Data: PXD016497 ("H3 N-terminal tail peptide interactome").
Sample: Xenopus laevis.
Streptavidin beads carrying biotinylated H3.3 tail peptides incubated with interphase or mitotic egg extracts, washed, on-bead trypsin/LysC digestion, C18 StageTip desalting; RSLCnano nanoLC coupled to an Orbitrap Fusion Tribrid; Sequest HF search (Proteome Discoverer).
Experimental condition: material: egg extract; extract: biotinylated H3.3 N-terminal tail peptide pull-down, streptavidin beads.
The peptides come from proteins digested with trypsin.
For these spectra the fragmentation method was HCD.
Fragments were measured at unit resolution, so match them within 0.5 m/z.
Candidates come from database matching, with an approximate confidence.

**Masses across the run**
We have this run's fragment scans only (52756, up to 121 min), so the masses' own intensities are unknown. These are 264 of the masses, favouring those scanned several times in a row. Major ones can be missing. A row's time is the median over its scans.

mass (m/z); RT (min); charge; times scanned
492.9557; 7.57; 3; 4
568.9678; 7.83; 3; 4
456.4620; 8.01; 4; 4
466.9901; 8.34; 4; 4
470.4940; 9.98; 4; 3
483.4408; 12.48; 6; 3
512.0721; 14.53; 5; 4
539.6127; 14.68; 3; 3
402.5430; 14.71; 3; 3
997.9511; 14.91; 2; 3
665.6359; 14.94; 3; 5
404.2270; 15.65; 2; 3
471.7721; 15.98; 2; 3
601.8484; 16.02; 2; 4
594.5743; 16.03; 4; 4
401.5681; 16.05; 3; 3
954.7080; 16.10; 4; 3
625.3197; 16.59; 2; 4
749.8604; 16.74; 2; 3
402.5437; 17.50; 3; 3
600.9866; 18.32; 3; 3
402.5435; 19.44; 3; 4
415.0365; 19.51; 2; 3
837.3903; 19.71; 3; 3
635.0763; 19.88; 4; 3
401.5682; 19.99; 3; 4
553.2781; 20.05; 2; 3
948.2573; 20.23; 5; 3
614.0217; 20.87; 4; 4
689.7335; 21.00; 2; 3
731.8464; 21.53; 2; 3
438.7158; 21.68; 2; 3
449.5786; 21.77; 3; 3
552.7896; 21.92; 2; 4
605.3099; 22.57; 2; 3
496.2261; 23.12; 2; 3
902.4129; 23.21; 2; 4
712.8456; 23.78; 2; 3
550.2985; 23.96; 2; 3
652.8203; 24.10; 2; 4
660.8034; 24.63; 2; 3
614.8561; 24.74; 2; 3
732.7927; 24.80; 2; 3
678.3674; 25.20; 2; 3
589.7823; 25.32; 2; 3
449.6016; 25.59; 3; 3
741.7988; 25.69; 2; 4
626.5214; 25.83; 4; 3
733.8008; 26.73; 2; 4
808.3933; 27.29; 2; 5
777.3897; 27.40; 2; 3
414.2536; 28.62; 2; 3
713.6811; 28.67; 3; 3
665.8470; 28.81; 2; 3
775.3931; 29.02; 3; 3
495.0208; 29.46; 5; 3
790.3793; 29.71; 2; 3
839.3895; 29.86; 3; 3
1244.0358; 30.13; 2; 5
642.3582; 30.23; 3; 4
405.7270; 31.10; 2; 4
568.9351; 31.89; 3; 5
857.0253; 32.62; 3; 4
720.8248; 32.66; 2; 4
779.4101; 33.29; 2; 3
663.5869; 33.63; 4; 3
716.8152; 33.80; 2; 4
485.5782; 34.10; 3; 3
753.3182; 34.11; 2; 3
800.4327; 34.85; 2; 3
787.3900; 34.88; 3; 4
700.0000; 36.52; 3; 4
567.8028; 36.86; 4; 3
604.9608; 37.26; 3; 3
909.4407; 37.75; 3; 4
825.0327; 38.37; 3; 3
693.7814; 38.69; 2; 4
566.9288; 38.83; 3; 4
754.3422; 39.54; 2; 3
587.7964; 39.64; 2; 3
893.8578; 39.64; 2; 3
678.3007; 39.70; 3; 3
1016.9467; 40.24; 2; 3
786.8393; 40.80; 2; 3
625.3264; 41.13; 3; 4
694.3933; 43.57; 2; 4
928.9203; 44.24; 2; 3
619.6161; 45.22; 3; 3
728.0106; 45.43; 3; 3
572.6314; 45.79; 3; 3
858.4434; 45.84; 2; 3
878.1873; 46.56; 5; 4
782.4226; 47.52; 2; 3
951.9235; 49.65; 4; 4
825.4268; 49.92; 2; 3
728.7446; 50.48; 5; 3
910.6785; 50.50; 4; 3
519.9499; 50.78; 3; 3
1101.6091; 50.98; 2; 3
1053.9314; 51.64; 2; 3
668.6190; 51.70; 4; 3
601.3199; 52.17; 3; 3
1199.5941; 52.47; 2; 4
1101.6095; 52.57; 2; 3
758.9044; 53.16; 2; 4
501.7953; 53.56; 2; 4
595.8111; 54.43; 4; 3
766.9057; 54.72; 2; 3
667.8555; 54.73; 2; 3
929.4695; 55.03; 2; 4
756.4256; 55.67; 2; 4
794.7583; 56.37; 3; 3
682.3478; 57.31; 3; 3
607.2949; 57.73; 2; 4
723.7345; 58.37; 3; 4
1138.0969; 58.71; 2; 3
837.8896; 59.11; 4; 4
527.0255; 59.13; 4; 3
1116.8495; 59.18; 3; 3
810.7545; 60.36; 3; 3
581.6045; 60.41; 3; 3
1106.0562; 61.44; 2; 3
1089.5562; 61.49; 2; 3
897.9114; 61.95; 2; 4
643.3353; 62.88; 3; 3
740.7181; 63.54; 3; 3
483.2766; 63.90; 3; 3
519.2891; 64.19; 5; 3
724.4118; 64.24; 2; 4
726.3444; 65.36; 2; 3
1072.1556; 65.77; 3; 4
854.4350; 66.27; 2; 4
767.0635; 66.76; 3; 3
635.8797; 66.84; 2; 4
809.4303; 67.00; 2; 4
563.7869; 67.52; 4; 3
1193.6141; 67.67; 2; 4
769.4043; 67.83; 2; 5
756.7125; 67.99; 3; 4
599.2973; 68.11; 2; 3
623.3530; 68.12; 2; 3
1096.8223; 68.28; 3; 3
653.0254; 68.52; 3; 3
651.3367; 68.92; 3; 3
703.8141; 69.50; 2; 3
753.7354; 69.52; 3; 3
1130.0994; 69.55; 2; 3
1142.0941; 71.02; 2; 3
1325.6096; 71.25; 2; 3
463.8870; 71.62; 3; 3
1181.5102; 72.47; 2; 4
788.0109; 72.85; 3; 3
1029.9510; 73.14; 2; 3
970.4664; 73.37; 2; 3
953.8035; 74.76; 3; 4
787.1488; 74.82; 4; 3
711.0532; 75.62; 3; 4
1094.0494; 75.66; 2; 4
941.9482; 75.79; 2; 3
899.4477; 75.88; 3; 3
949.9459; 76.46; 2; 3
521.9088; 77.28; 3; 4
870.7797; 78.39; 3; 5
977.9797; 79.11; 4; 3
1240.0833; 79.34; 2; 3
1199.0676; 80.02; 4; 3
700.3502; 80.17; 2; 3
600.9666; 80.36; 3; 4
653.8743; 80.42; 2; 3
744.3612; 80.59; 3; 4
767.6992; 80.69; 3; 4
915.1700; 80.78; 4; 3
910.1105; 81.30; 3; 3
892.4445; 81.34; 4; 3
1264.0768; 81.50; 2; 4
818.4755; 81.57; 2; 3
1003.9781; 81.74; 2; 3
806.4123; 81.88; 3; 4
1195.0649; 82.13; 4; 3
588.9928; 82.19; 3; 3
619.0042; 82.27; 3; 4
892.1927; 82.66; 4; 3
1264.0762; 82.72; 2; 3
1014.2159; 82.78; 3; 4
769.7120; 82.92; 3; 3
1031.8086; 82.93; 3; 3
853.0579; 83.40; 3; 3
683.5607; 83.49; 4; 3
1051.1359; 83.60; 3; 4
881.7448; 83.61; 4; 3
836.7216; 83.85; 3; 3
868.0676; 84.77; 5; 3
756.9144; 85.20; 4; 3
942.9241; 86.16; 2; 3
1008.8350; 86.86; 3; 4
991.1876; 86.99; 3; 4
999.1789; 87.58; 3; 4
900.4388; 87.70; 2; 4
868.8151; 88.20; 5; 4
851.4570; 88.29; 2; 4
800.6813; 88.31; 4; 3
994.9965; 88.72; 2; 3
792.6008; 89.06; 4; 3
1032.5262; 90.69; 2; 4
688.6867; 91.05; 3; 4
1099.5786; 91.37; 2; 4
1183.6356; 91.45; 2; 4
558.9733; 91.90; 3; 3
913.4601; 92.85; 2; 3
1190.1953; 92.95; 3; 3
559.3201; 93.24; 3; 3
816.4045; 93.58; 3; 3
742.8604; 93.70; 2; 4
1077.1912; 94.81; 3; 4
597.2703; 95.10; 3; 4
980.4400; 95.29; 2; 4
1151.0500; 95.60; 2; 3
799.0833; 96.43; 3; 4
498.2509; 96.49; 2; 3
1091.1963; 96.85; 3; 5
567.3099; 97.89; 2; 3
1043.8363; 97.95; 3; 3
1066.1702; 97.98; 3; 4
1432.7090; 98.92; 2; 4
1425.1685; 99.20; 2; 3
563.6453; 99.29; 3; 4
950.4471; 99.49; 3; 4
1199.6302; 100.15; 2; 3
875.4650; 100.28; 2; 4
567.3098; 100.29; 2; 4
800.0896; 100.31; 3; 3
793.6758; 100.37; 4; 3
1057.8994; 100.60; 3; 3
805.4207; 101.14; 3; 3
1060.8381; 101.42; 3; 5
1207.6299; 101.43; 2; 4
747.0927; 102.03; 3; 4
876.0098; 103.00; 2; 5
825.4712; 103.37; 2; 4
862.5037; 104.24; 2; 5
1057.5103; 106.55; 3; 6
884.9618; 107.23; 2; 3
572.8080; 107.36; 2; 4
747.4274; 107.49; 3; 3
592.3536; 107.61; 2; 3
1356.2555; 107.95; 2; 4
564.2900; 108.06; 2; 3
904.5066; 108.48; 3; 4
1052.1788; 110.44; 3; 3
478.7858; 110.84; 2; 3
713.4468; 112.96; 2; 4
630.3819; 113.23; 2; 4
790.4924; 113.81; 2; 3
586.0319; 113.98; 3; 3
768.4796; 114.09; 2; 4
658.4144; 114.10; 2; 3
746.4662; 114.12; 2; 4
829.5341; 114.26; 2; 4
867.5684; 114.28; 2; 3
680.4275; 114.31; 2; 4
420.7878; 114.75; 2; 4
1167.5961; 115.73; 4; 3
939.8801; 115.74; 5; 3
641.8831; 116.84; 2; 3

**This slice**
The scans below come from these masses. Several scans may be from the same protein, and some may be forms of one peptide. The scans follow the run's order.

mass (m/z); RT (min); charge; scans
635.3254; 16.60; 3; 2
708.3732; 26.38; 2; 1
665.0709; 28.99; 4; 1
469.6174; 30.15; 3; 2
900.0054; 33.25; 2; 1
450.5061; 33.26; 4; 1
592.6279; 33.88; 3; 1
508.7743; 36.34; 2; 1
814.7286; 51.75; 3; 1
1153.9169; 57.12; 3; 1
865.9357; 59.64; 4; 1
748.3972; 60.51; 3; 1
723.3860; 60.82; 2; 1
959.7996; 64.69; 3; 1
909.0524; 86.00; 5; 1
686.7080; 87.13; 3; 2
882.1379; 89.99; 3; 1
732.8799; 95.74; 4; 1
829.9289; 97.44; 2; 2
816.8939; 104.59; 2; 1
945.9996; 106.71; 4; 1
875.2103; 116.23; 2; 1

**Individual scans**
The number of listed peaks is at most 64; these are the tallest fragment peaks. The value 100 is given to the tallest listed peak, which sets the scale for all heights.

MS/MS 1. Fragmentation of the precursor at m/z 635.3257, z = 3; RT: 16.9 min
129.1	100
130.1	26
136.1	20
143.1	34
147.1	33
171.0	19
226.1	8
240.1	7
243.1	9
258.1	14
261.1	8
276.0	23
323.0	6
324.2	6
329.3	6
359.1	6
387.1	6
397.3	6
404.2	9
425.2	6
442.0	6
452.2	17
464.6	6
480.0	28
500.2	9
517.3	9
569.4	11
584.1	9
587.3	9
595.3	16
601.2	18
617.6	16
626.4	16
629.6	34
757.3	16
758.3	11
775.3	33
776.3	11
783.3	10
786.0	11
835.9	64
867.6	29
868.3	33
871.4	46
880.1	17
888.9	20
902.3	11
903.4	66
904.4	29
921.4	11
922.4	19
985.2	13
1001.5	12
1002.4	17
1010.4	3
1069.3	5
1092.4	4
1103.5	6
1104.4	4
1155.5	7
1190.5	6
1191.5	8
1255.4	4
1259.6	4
Leading candidate: KNNEDLSTVKEELQEK (99%)
From: Glutathione S-transferase omega (MGC82327, Q6NRQ9)
Assigned peaks: 129.1 is y1-H2O; 147.1 is y1; 226.1 is b2-NH3; 243.1 is b2; 258.1 is y2-H2O; 276.0 is y2; 387.1 is y3-NH3; 404.2 is y3; 452.2 is b8^2+ or y7^2+; 500.2 is y4-NH3; 517.3 is y4; 584.1 is b5-NH3; 601.2 is b5; 757.3 is y6-H2O; 775.3 is y6; 776.3 is y6 13C; 783.3 is b7-H2O; 888.9 is y15^2+; 902.3 is b8; 903.4 is y7; 904.4 is y7 13C; 1001.5 is b9; 1002.4 is y8; 1103.5 is y9; 1104.4 is y9 13C; 1190.5 is y10

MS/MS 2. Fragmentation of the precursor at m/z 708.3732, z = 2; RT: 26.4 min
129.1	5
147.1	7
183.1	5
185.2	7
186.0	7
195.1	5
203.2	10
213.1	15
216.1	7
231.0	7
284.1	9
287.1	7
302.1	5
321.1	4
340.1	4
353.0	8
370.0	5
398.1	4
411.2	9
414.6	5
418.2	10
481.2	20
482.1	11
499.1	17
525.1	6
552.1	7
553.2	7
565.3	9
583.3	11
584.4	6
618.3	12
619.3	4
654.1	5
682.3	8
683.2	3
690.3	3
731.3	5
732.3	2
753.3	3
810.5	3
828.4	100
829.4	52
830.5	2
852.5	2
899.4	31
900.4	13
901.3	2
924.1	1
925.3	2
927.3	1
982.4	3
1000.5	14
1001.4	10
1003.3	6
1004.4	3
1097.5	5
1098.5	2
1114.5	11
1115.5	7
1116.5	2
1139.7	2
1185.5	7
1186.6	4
Leading candidate: ETANTAPIAETAVK (99%)
From: Eukaryotic translation initiation factor 3 subunit H (EIF3H, A0A974CPR7)
Assigned peaks: 129.1 is y1-H2O; 147.1 is y1; 203.2 is a2; 213.1 is b2-H2O; 231.0 is b2; 284.1 is b3-H2O; 302.1 is b3; 398.1 is b4-H2O; 418.2 is y4; 499.1 is b5-H2O; 618.3 is y6; 619.3 is y6 13C; 731.3 is y7; 732.3 is y7 13C; 810.5 is y8-H2O; 828.4 is y8; 829.4 is y8 13C; 899.4 is y9; 900.4 is y9 13C; 982.4 is y10-H2O; 1000.5 is y10; 1001.4 is y10 13C; 1097.5 is y11-NH3; 1098.5 is y11-NH3 13C; 1114.5 is y11; 1115.5 is y11 13C; 1185.5 is y12; 1186.6 is y12 13C

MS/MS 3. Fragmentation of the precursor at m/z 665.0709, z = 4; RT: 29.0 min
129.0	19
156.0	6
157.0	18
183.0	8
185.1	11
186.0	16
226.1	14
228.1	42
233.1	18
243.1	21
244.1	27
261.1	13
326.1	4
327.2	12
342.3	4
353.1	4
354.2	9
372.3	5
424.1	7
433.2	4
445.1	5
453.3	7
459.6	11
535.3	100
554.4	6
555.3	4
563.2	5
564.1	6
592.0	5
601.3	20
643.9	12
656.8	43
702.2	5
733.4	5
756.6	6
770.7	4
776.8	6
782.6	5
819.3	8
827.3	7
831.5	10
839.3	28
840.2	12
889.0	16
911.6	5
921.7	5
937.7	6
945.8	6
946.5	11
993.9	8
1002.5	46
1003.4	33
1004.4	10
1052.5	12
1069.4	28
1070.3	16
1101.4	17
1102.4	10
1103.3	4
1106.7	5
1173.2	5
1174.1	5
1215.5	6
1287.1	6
Leading candidate: LAQGGQVNLDMEDHRDEDYVKPK (99%)
From: NSFL1 cofactor p47 (nsfl1c.L, Q7ZYT4)
Assigned peaks: 129.0 is y1-H2O; 157.0 is a2 or b3^2+; 185.1 is b2; 226.1 is y2-H2O; 244.1 is y2; 342.3 is a4; 353.1 is b4-NH3; 354.2 is y3-H2O; 372.3 is y3; 453.3 is y4-H2O; 643.9 is y10^2+; 782.6 is y20^3+; 831.5 is y13^2+; 889.0 is y14^2+; 1002.5 is y16^2+; 1173.2 is y20^2+

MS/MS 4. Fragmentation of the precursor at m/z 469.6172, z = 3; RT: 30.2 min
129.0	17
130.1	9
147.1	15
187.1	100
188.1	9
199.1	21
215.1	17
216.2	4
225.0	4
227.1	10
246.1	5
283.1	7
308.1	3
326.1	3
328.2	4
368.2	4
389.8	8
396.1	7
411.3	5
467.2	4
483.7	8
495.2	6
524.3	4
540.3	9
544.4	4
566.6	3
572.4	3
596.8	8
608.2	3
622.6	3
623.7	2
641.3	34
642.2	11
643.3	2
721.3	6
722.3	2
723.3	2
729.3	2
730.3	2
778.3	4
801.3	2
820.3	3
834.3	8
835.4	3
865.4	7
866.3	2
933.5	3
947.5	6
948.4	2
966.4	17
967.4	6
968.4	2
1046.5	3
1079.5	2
Leading candidate: TIIITSHPGQIVK (99%)
From: DnaJ homolog subfamily A member 1 (dnaja1.L, Q8AVG6)
Assigned peaks: 129.0 is y1-H2O; 147.1 is y1; 187.1 is a2; 215.1 is b2; 246.1 is y2; 328.2 is b3; 389.8 is y7^2+; 483.7 is y9^2+; 524.3 is b5-H2O; 540.3 is y10^2+; 544.4 is y5; 596.8 is y11^2+; 641.3 is y6; 642.2 is y6 13C; 778.3 is y7; 865.4 is y8; 866.3 is y8 13C; 966.4 is y9; 967.4 is y9 13C; 1079.5 is y10

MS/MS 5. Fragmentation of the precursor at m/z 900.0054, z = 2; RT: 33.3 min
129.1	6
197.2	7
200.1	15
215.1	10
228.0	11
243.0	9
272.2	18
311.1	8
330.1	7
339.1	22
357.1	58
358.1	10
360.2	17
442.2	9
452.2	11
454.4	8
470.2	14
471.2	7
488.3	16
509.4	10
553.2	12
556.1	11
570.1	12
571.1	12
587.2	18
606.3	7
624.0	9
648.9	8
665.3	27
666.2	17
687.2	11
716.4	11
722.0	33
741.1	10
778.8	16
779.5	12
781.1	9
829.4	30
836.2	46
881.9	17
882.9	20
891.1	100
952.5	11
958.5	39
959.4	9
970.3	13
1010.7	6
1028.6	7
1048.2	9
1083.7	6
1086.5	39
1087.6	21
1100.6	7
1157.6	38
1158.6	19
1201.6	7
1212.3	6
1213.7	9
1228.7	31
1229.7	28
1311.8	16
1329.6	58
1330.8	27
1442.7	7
Leading candidate: ELNITAAKEIEVGAGRK (99%)
From: Small ribosomal subunit protein eS7 (rps7, P02362)
Assigned peaks: 129.1 is y1-H2O; 215.1 is a2; 243.0 is b2; 339.1 is b3-H2O; 357.1 is b3; 358.1 is b3 13C; 360.2 is y3; 442.2 is a4; 452.2 is b4-H2O; 470.2 is b4; 488.3 is y5; 553.2 is b5-H2O; 587.2 is y6; 665.3 is y13^2+; 716.4 is y7; 722.0 is y14^2+; 778.8 is y15^2+; 829.4 is y8; 891.1 is p-H2O^2+; 952.5 is b9-H2O; 958.5 is y9; 959.4 is y9 13C; 970.3 is b9; 1083.7 is b10; 1086.5 is y10; 1087.6 is y10 13C; 1157.6 is y11; 1158.6 is y11 13C; 1228.7 is y12; 1229.7 is y12 13C; 1311.8 is b12; 1329.6 is y13; 1330.8 is y13 13C; 1442.7 is y14

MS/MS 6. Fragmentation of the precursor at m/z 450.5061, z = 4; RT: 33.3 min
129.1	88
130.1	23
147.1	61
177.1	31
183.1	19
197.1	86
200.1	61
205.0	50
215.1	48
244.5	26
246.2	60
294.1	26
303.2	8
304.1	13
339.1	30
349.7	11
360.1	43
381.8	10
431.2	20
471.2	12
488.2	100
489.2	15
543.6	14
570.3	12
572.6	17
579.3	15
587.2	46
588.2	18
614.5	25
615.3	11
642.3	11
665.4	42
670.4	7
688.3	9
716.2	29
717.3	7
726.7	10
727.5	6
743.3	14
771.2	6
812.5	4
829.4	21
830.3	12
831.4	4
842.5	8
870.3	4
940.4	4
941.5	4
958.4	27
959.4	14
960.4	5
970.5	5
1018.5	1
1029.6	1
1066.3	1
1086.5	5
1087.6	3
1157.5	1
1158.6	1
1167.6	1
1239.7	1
Same neutral mass as scan 5, at another charge and at about the same time. The peaks in common include scan 5's y5, y6, y7, y8, y9, y10, y11 and y13^2+.
Leading candidate: ELNITAAKEIEVGAGRK (99%)
From: Small ribosomal subunit protein eS7 (rps7, P02362)
Assigned peaks: 129.1 is y1-H2O; 147.1 is y1; 215.1 is a2; 244.5 is y5^2+; 294.1 is y6^2+; 303.2 is y2; 339.1 is b3-H2O; 360.1 is y3; 431.2 is y4; 488.2 is y5; 489.2 is y5 13C; 543.6 is y10^2+; 570.3 is y11-H2O^2+ or y6-NH3; 579.3 is y11^2+; 587.2 is y6; 588.2 is y6 13C; 642.3 is b6; 665.4 is y13^2+; 716.2 is y7; 717.3 is y7 13C; 812.5 is y8-NH3; 829.4 is y8; 830.3 is y8 13C; 940.4 is y9-H2O; 941.5 is y9-NH3; 958.4 is y9; 959.4 is y9 13C; 970.5 is b9; 1086.5 is y10; 1087.6 is y10 13C; 1157.5 is y11

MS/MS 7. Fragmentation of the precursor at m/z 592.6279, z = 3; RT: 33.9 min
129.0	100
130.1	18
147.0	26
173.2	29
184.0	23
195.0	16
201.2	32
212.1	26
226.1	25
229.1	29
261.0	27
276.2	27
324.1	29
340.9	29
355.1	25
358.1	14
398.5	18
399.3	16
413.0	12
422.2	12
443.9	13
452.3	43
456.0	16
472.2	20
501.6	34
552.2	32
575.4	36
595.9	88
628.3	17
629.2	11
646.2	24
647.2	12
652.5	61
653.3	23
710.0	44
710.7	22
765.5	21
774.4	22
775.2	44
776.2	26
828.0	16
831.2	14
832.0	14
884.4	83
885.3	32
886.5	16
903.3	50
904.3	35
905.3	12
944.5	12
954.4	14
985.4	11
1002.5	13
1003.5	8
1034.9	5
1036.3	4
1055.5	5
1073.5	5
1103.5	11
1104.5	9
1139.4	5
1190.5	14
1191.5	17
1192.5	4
Against scan 1, the neutral mass is about 128.09 Da lighter. The peaks in common include scan 1's y1, y6, y7, y8, y9 and y10.
Leading candidate: NNEDLSTVKEELQEK (99%)
From: Glutathione S-transferase omega (MGC82327, Q6NRQ9)
Assigned peaks: 129.0 is y1-H2O; 147.0 is y1; 229.1 is b2; 340.9 is b3-NH3; 358.1 is b3; 452.3 is y7^2+; 456.0 is b4-NH3; 501.6 is y8^2+ or b9^2+; 552.2 is y9^2+; 595.9 is y10^2+; 628.3 is y5-H2O; 646.2 is y5; 647.2 is y5 13C; 652.5 is y11^2+; 710.0 is y12^2+; 765.5 is y13-H2O^2+; 774.4 is y13^2+; 775.2 is y6; 776.2 is y6 13C; 831.2 is y14^2+; 903.3 is y7; 904.3 is y7 13C; 985.4 is y8-NH3; 1002.5 is y8; 1003.5 is y8 13C; 1103.5 is y9; 1104.5 is y9 13C; 1190.5 is y10

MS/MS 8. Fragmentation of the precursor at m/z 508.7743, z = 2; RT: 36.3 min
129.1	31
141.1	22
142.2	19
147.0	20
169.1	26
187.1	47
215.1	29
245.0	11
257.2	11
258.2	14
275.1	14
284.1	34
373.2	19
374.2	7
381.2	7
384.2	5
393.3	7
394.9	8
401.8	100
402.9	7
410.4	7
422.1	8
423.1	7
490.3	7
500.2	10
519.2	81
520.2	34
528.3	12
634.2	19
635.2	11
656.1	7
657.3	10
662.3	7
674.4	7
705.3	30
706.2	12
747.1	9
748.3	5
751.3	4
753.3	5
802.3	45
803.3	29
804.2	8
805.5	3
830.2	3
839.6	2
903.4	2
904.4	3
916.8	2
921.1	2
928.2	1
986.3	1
Leading candidate: LTPADPFQK (99%)
From: Glutathione S-transferase omega (MGC82327, Q6NRQ9)
Assigned peaks: 129.1 is y1-H2O; 147.0 is y1; 187.1 is a2; 215.1 is b2; 257.2 is y2-H2O; 258.2 is y2-NH3; 275.1 is y2; 284.1 is a3; 401.8 is y7^2+; 422.1 is y3; 519.2 is y4; 520.2 is y4 13C; 634.2 is y5; 705.3 is y6; 706.2 is y6 13C; 802.3 is y7; 803.3 is y7 13C; 903.4 is y8

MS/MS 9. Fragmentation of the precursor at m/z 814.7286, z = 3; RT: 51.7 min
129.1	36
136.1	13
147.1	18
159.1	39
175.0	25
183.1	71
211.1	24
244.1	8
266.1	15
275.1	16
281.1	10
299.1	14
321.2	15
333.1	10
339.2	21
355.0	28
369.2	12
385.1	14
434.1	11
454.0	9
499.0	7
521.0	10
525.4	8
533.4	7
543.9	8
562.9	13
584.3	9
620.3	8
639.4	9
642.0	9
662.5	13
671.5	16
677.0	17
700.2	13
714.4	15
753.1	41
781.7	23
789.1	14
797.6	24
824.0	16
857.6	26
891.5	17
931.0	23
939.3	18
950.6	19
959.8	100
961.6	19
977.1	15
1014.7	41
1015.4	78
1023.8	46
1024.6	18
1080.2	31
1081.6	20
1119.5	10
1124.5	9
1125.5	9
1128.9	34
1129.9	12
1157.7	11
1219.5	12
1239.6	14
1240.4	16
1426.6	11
Leading candidate: VSPIQGFSSNWDYEKNEWKK (99%)
From: Cytochrome c oxidase subunit 4 (XELAEV_18046381mg, A0A974H0J7)
Assigned peaks: 129.1 is y1-H2O; 136.1 is imm. Y; 147.1 is y1; 159.1 is imm. W; 266.1 is b3-H2O; 275.1 is y2; 525.4 is b5; 562.9 is y8^2+; 620.3 is y9^2+; 753.1 is y18^3+; 857.6 is y13^2+; 931.0 is y14^2+; 950.6 is y15-H2O^2+; 959.8 is y15^2+; 961.6 is y7; 1014.7 is y16-H2O^2+; 1023.8 is y16^2+; 1080.2 is y17^2+; 1124.5 is y8; 1128.9 is y18^2+; 1239.6 is y9

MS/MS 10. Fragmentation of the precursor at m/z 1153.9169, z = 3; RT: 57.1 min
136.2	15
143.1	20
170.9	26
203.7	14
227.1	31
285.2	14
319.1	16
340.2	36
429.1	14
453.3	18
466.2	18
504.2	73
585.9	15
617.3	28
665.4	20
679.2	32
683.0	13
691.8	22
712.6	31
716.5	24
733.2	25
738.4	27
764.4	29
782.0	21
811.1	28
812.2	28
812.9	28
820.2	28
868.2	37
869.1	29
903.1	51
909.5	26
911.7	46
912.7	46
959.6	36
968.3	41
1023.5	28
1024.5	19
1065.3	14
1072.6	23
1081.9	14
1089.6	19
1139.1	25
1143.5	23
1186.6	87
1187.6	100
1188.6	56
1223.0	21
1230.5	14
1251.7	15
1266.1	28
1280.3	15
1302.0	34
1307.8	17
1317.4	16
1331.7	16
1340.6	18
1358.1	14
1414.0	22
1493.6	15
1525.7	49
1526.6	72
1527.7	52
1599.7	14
Leading candidate: AVLGNKEHQSENGQEISLPELPSGQTVIGQDGK (90%)
From: Uncharacterized protein LOC100049128 isoform X1 (siva1.S, A0A8J1LMK9)
Assigned peaks: 143.1 is a2; 170.9 is b2; 319.1 is y3; 429.1 is y4-H2O; 504.2 is y5; 617.3 is y6; 683.0 is b13^2+; 712.6 is b7; 716.5 is y7; 820.2 is y16^2+ or b23^3+; 868.2 is b16^2+; 911.7 is b17^2+; 968.3 is b18^2+; 1089.6 is y11; 1186.6 is y12; 1307.8 is b12; 1525.7 is y15

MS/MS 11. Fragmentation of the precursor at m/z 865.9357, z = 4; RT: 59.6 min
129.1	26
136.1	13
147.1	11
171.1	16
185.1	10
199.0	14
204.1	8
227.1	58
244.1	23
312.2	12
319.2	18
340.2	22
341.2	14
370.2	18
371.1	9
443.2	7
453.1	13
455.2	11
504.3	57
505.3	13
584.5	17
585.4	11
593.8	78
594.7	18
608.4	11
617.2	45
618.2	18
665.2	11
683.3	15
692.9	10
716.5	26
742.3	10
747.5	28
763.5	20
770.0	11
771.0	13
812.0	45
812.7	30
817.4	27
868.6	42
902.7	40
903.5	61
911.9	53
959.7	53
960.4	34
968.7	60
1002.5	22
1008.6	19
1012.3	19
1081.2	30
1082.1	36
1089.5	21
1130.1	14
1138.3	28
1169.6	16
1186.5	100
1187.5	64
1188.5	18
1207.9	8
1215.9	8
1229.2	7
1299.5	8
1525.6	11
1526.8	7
Compared with scan 10, this peptide measures about 0.98 Da heavier. The peaks in common include that scan's b18^2+, y3, y5, y6, y7, y11, y12 and y15.
Leading candidate: AVLGNKEHQSEN[+0.9840]GQEISLPELPSGQTVIGQDGK (75%) / AVLGNKEHQ[+0.9840]SENGQEISLPELPSGQTVIGQDGK (10%) / AVLGN[+0.9840]KEHQSENGQEISLPELPSGQTVIGQDGK (5%)
The site of the modification is ambiguous.
From: Uncharacterized protein LOC100049128 isoform X1 (siva1.S, A0A8J1LMK9)
Assigned peaks, assuming the first: 129.1 is y1-H2O; 147.1 is y1; 171.1 is b2; 204.1 is y2; 319.2 is y3; 455.2 is b5; 504.3 is y5; 505.3 is y5 13C; 593.8 is y12^2+; 608.4 is b17^3+; 617.2 is y6; 618.2 is y6 13C; 683.3 is b13^2+; 716.5 is y7; 747.5 is b14^2+; 763.5 is y15^2+; 812.0 is b15^2+; 817.4 is y8; 868.6 is b16^2+; 911.9 is b17^2+; 959.7 is b18-H2O^2+; 960.4 is y27^3+ or b9-NH3; 968.7 is b18^2+; 1002.5 is y10; 1089.5 is y11; 1138.3 is b21^2+; 1169.6 is y12-NH3; 1186.5 is y12; 1187.5 is y12 13C; 1525.6 is y15; 1526.8 is y15 13C

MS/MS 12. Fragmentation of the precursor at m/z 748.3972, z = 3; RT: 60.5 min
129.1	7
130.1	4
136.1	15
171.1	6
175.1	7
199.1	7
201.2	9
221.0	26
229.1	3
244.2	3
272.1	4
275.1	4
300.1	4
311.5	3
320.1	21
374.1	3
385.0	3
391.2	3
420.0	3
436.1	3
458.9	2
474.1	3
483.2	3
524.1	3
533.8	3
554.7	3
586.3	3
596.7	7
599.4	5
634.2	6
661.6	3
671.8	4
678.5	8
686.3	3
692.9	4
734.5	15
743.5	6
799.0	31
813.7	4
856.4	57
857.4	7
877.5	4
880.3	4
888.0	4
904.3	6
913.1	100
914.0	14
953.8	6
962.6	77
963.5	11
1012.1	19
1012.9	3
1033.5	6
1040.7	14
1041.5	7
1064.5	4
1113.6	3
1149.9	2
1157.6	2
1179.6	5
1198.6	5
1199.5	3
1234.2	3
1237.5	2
Leading candidate: not identified

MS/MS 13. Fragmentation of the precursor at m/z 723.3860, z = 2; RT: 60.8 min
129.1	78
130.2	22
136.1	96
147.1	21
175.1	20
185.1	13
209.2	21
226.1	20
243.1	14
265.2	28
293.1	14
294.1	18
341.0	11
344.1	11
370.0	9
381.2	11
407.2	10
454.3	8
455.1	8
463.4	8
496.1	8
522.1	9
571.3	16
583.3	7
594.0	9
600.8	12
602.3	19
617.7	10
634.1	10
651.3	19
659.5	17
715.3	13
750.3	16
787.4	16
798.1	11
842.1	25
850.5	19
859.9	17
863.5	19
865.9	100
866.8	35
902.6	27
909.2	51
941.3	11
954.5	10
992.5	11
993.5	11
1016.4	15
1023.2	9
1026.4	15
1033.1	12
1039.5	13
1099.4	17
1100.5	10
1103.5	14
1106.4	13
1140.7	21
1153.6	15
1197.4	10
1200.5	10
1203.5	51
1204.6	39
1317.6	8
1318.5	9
Leading candidate: KNPNELVEDLFK (99%)
From: NSFL1 cofactor p47 (nsfl1c.L, Q7ZYT4)
Assigned peaks: 129.1 is y1-H2O; 147.1 is y1; 226.1 is b2-NH3; 243.1 is b2; 294.1 is y2; 407.2 is y3; 454.3 is b4; 522.1 is y4; 583.3 is b5; 602.3 is y10^2+; 651.3 is y5; 659.5 is y11^2+; 750.3 is y6; 863.5 is y7; 992.5 is y8; 1039.5 is b9; 1106.4 is y9; 1203.5 is y10; 1204.6 is y10 13C; 1317.6 is y11

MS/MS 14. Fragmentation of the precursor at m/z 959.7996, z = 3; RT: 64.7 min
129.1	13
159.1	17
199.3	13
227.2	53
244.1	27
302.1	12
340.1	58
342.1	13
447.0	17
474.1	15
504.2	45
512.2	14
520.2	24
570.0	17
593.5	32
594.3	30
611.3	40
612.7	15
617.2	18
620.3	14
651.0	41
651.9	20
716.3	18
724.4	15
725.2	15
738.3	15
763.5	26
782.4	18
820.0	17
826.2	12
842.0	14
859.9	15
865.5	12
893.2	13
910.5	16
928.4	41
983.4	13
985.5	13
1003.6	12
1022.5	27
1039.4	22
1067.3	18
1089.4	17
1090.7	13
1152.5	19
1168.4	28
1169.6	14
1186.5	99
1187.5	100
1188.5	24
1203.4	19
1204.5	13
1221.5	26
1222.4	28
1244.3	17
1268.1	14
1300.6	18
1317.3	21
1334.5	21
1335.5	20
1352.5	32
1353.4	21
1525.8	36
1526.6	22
Against scan 10, this peptide measures about 582.35 Da lighter. The peaks in common include scan 10's y5, y6, y7, y11, y12 and y15. Shifted by that mass, divided by the ion's charge: that scan's b17^2+ to 620.3 (b11^2+ here).
Leading candidate: EHQSENGQEISLPELPSGQTVIGQDGK (99%)
From: Uncharacterized protein LOC100049128 isoform X1 (siva1.S, A0A8J1LMK9)
Assigned peaks: 129.1 is y1-H2O; 302.1 is y3-NH3; 447.0 is y4; 504.2 is y5; 520.2 is b9^2+; 611.3 is b5; 617.2 is y6; 620.3 is b11^2+; 716.3 is y7; 763.5 is y15^2+; 782.4 is b7; 820.0 is y16^2+; 893.2 is b8-NH3; 910.5 is b8; 985.5 is y10-NH3; 1039.4 is b9; 1089.4 is y11; 1152.5 is b10; 1186.5 is y12; 1187.5 is b22^2+; 1221.5 is b11-H2O; 1334.5 is b12-H2O; 1352.5 is b12; 1353.4 is b12 13C; 1525.8 is y15; 1526.6 is y15 13C

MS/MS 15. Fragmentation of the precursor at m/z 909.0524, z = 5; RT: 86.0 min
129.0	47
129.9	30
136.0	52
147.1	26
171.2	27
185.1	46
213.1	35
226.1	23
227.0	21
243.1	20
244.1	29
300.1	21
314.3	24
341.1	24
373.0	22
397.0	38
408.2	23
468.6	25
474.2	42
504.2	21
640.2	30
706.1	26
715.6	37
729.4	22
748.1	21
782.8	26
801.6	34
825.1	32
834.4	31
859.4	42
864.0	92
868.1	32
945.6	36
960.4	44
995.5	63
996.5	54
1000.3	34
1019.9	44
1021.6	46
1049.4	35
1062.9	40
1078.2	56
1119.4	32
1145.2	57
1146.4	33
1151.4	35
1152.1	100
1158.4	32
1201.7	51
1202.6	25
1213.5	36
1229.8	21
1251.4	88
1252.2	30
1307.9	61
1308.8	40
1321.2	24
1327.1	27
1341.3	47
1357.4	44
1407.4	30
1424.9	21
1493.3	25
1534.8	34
Leading candidate: IVFNGEGDQEPGLEAGDVVIVLDQKEHDIYQRQDNDLIMK via the M+1 peak (85%)
From: DnaJ heat shock protein family (Hsp40) member A4 L homeolog (dnaja4.L, Q7SZ03)
Assigned peaks: 136.0 is imm. Y; 147.1 is y1; 185.1 is a2; 213.1 is b2; 474.2 is b4; 504.2 is y4; 834.4 is y20^3+; 960.4 is b9; 1145.2 is y18^2+; 1151.4 is y30^3+; 1201.7 is y19^2+; 1251.4 is y20^2+; 1307.9 is y21^2+; 1357.4 is y22^2+

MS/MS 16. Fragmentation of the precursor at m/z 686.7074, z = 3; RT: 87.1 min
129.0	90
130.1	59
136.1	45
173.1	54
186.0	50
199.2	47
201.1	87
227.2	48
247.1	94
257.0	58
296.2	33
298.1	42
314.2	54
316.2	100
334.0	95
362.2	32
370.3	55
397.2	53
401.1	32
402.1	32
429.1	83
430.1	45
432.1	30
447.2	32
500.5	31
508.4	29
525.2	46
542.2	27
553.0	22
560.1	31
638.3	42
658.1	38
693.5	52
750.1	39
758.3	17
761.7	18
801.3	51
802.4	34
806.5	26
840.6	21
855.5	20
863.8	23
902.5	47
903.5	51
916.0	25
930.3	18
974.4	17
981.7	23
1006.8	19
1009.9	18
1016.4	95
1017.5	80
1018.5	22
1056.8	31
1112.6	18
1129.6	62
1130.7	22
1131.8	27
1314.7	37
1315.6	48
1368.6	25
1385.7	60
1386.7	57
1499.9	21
Leading candidate: MDSLLIAGQINTYIQHIK (99%)
From: Eukaryotic translation initiation factor 3 subunit H (EIF3H, A0A974CPR7)
Assigned peaks: 129.0 is y1-H2O; 136.1 is imm. Y; 199.2 is y3^2+; 247.1 is b2; 334.0 is b3; 397.2 is y3; 447.2 is b4; 500.5 is y13^3+; 525.2 is y4; 542.2 is b5-H2O; 560.1 is b5; 638.3 is y5; 658.1 is y11^2+; 693.5 is y12^2+; 750.1 is y13^2+; 758.3 is b14-H2O^2+; 801.3 is b8 or y6; 806.5 is y14^2+; 902.5 is y7; 1016.4 is y8; 1112.6 is y9-NH3; 1129.6 is y9; 1130.7 is y9 13C; 1314.7 is y11; 1368.6 is y12-NH3; 1385.7 is y12; 1386.7 is y12 13C

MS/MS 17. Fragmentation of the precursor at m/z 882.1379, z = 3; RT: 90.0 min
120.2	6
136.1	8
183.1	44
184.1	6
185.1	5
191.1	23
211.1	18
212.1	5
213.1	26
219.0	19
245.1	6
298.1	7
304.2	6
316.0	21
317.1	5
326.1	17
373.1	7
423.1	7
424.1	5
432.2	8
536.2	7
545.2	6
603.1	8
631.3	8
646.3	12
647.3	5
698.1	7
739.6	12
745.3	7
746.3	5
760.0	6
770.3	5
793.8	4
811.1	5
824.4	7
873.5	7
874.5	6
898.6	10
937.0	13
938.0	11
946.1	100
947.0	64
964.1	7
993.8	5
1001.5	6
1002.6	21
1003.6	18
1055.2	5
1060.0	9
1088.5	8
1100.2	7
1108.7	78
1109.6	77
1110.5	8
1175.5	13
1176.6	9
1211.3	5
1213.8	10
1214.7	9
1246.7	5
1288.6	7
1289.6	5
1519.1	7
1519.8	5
Leading candidate: AFPLPDIPFQTELSSQQVTLKER (99%)
From: Cytochrome c oxidase subunit 4 (XELAEV_18046381mg, A0A974H0J7)
Assigned peaks: 120.2 is imm. F; 191.1 is a2; 219.0 is b2; 298.1 is b3-H2O; 304.2 is y2; 316.0 is b3; 373.1 is y6^2+; 432.2 is y3; 545.2 is y4; 646.3 is y5; 647.3 is y5 13C; 739.6 is y19^3+; 745.3 is y6; 760.0 is y13^2+; 873.5 is y7; 937.0 is y16-H2O^2+; 946.1 is y16^2+; 1001.5 is y8; 1002.6 is y17^2+; 1060.0 is y18^2+; 1088.5 is y9; 1108.7 is y19^2+; 1175.5 is y10; 1176.6 is y10 13C; 1213.8 is y21^2+; 1288.6 is y11; 1289.6 is y11 13C

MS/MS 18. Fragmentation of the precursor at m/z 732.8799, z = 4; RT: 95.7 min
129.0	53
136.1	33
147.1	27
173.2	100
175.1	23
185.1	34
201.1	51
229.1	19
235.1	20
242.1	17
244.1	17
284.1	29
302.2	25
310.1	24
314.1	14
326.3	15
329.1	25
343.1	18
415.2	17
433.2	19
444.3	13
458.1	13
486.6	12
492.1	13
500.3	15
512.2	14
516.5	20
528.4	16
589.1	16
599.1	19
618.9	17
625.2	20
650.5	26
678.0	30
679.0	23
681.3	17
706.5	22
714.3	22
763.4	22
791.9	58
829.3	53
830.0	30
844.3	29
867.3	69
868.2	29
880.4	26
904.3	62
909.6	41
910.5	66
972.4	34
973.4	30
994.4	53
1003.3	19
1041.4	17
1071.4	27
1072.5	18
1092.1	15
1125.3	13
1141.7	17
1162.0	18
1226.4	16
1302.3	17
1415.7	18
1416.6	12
Leading candidate: SLQLLMDRVDELSQDIVKYNTYQR via the M+1 peak (99%)
From: Eukaryotic translation initiation factor 3 subunit H (EIF3H, A0A974CPR7)
Assigned peaks: 136.1 is imm. Y; 173.2 is a2; 175.1 is y1; 201.1 is b2; 284.1 is y4^2+; 329.1 is b3; 650.5 is y10^2+; 681.3 is y5; 714.3 is y11^2+; 791.9 is y19^3+; 829.3 is y20^3+; 844.3 is y6; 867.3 is y21^3+; 909.6 is y22^3+; 972.4 is y7; 1071.4 is y8; 1072.5 is y8 13C

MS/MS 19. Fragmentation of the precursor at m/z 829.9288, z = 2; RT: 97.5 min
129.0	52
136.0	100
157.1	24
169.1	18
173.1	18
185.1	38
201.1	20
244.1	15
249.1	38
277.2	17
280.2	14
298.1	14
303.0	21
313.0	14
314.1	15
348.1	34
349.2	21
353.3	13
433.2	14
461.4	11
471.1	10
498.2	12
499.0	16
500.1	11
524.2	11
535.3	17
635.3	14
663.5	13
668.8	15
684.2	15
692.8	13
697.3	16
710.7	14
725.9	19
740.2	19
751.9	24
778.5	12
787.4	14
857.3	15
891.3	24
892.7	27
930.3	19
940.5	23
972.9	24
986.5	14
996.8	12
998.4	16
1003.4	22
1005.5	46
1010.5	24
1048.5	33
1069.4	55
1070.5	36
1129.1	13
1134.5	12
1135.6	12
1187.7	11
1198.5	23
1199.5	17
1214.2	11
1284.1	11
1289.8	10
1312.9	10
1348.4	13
Leading candidate: AIYIEPDVM[+15.9949]LGFFK (99%)
From: Glutathione S-transferase omega (MGC82327, Q6NRQ9)
Assigned peaks: 129.0 is y1-H2O; 136.0 is imm. Y; 157.1 is a2; 185.1 is b2; 348.1 is b3; 433.2 is a4; 498.2 is y4; 535.3 is y9^2+; 857.3 is y7; 1048.5 is b9; 1069.4 is y9; 1070.5 is y9 13C; 1198.5 is y10; 1199.5 is y10 13C

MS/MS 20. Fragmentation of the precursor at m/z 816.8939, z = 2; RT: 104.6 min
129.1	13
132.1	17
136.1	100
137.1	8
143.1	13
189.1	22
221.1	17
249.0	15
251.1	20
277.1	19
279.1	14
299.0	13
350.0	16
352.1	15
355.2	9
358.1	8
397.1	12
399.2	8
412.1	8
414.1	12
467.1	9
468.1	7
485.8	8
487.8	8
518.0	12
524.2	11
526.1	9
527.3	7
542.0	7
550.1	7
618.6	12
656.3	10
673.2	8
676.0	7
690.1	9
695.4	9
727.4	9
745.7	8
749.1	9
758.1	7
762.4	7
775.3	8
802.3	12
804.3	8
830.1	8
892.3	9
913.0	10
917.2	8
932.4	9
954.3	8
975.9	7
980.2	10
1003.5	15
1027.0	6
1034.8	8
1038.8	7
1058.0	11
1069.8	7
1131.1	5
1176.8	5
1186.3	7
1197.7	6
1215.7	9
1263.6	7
Leading candidate: LYIQGDLEAYDYGL (99%)
From: Glutathione S-transferase omega (MGC82327, Q6NRQ9)
Assigned peaks: 132.1 is y1; 136.1 is imm. Y; 189.1 is y2; 249.0 is a2; 277.1 is b2; 352.1 is y3; 467.1 is y4; 673.2 is b6-NH3; 932.4 is b8; 1003.5 is b9; 1263.6 is b11-H2O

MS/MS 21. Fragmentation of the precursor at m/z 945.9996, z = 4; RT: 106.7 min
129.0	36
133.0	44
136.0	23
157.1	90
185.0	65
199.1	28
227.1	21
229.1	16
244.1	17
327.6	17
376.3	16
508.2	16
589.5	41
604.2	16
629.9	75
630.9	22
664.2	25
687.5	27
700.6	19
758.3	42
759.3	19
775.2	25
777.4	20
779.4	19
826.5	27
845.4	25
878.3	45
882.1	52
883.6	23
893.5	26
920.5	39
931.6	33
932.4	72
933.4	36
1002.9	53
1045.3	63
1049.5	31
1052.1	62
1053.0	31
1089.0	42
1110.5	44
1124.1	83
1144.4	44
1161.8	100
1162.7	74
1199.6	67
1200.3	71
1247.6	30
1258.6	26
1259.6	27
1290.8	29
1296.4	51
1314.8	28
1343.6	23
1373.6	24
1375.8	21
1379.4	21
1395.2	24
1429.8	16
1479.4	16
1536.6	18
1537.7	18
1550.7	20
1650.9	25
Leading candidate: ALLDSQFSYQHAIEESVVLIYDPIKTSQGSLSLK via the M+1 peak (90%)
From: Eukaryotic translation initiation factor 3 subunit H (EIF3H, A0A974CPR7)
Assigned peaks: 129.0 is y1-H2O; 136.0 is imm. Y; 157.1 is a2; 185.0 is b2; 604.2 is y6; 629.9 is y12^2+; 687.5 is y13^2+; 758.3 is b7-NH3; 759.3 is b7-NH3 13C; 845.4 is b8-NH3; 882.1 is y16^2+; 920.5 is y9; 931.6 is y17^2+; 1002.9 is y27^3+; 1089.0 is y20^2+; 1161.8 is y11; 1162.7 is y11 13C; 1199.6 is y32^3+; 1258.6 is y12; 1290.8 is b11; 1343.6 is b12-H2O; 1373.6 is y13; 1536.6 is y14; 1537.7 is y14 13C

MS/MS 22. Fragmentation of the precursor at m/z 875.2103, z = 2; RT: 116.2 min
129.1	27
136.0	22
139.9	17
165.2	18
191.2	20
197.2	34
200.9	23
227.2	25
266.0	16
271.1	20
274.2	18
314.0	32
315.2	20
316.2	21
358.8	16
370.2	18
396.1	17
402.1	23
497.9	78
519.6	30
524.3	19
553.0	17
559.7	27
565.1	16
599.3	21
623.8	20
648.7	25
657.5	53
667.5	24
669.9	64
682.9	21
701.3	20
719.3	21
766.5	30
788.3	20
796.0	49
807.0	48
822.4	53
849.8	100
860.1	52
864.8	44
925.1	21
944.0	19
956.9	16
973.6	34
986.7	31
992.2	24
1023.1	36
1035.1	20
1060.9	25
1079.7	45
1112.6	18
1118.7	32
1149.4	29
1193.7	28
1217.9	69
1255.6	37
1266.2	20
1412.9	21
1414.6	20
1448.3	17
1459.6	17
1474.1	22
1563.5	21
Leading candidate: unassigned

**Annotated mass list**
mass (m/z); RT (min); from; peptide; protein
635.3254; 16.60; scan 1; KNNEDLSTVKEELQEK; Glutathione S-transferase omega (Q6NRQ9)
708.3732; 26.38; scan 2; ETANTAPIAETAVK; EIF3H
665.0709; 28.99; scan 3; LAQGGQVNLDMEDHRDEDYVKPK; nsfl1c.L
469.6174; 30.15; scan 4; TIIITSHPGQIVK; dnaja1.L
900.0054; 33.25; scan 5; ELNITAAKEIEVGAGRK; rps7
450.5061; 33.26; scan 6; ELNITAAKEIEVGAGRK; rps7
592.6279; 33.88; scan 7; NNEDLSTVKEELQEK; Glutathione S-transferase omega (Q6NRQ9)
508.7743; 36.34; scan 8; LTPADPFQK; Glutathione S-transferase omega (Q6NRQ9)
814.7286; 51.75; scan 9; VSPIQGFSSNWDYEKNEWKK; Cytochrome c oxidase subunit 4 (A0A974H0J7)
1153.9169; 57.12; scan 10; AVLGNKEHQSENGQEISLPELPSGQTVIGQDGK; siva1.S
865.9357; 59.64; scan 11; AVLGNKEHQSEN[+0.9840]GQEISLPELPSGQTVIGQDGK (site uncertain); siva1.S
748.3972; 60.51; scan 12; unknown; -
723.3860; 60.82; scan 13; KNPNELVEDLFK; nsfl1c.L
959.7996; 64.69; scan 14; EHQSENGQEISLPELPSGQTVIGQDGK; siva1.S
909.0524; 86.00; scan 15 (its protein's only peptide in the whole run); IVFNGEGDQEPGLEAGDVVIVLDQKEHDIYQRQDNDLIMK via the M+1 peak; dnaja4.L (rests on one peptide)
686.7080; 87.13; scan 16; MDSLLIAGQINTYIQHIK; EIF3H
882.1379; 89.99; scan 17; AFPLPDIPFQTELSSQQVTLKER; Cytochrome c oxidase subunit 4 (A0A974H0J7)
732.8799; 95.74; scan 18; SLQLLMDRVDELSQDIVKYNTYQR via the M+1 peak; EIF3H
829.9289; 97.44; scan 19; AIYIEPDVM[+15.9949]LGFFK; Glutathione S-transferase omega (Q6NRQ9)
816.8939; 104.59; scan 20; LYIQGDLEAYDYGL; Glutathione S-transferase omega (Q6NRQ9)
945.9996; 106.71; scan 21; ALLDSQFSYQHAIEESVVLIYDPIKTSQGSLSLK via the M+1 peak; EIF3H
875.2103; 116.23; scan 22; unknown; -

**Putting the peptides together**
- Scans 1, 7, 8, 19 and 20: 5 peptides of Glutathione S-transferase omega (MGC82327, Q6NRQ9). These scans cover residues 101-109, 134-149 and 214-241 of its 241 residues.
- Scans 2, 16, 18 and 21: 4 peptides of Eukaryotic translation initiation factor 3 subunit H (EIF3H, A0A974CPR7). These scans cover residues 6-19, 114-147, 224-247 and 296-313 of its 334 residues.
- Scans 3 and 13: 2 peptides of NSFL1 cofactor p47 (nsfl1c.L, Q7ZYT4). These scans cover residues 113-124 and 225-247 of its 370 residues.
- Scans 9 and 17: 2 peptides of Cytochrome c oxidase subunit 4 (XELAEV_18046381mg, A0A974H0J7). These scans cover residues 48-70 and 155-174 of its 174 residues.
- Scans 10, 11 and 14: 2 peptides of Uncharacterized protein LOC100049128 isoform X1 (siva1.S, A0A8J1LMK9). These scans cover residues 52-84 of its 196 residues.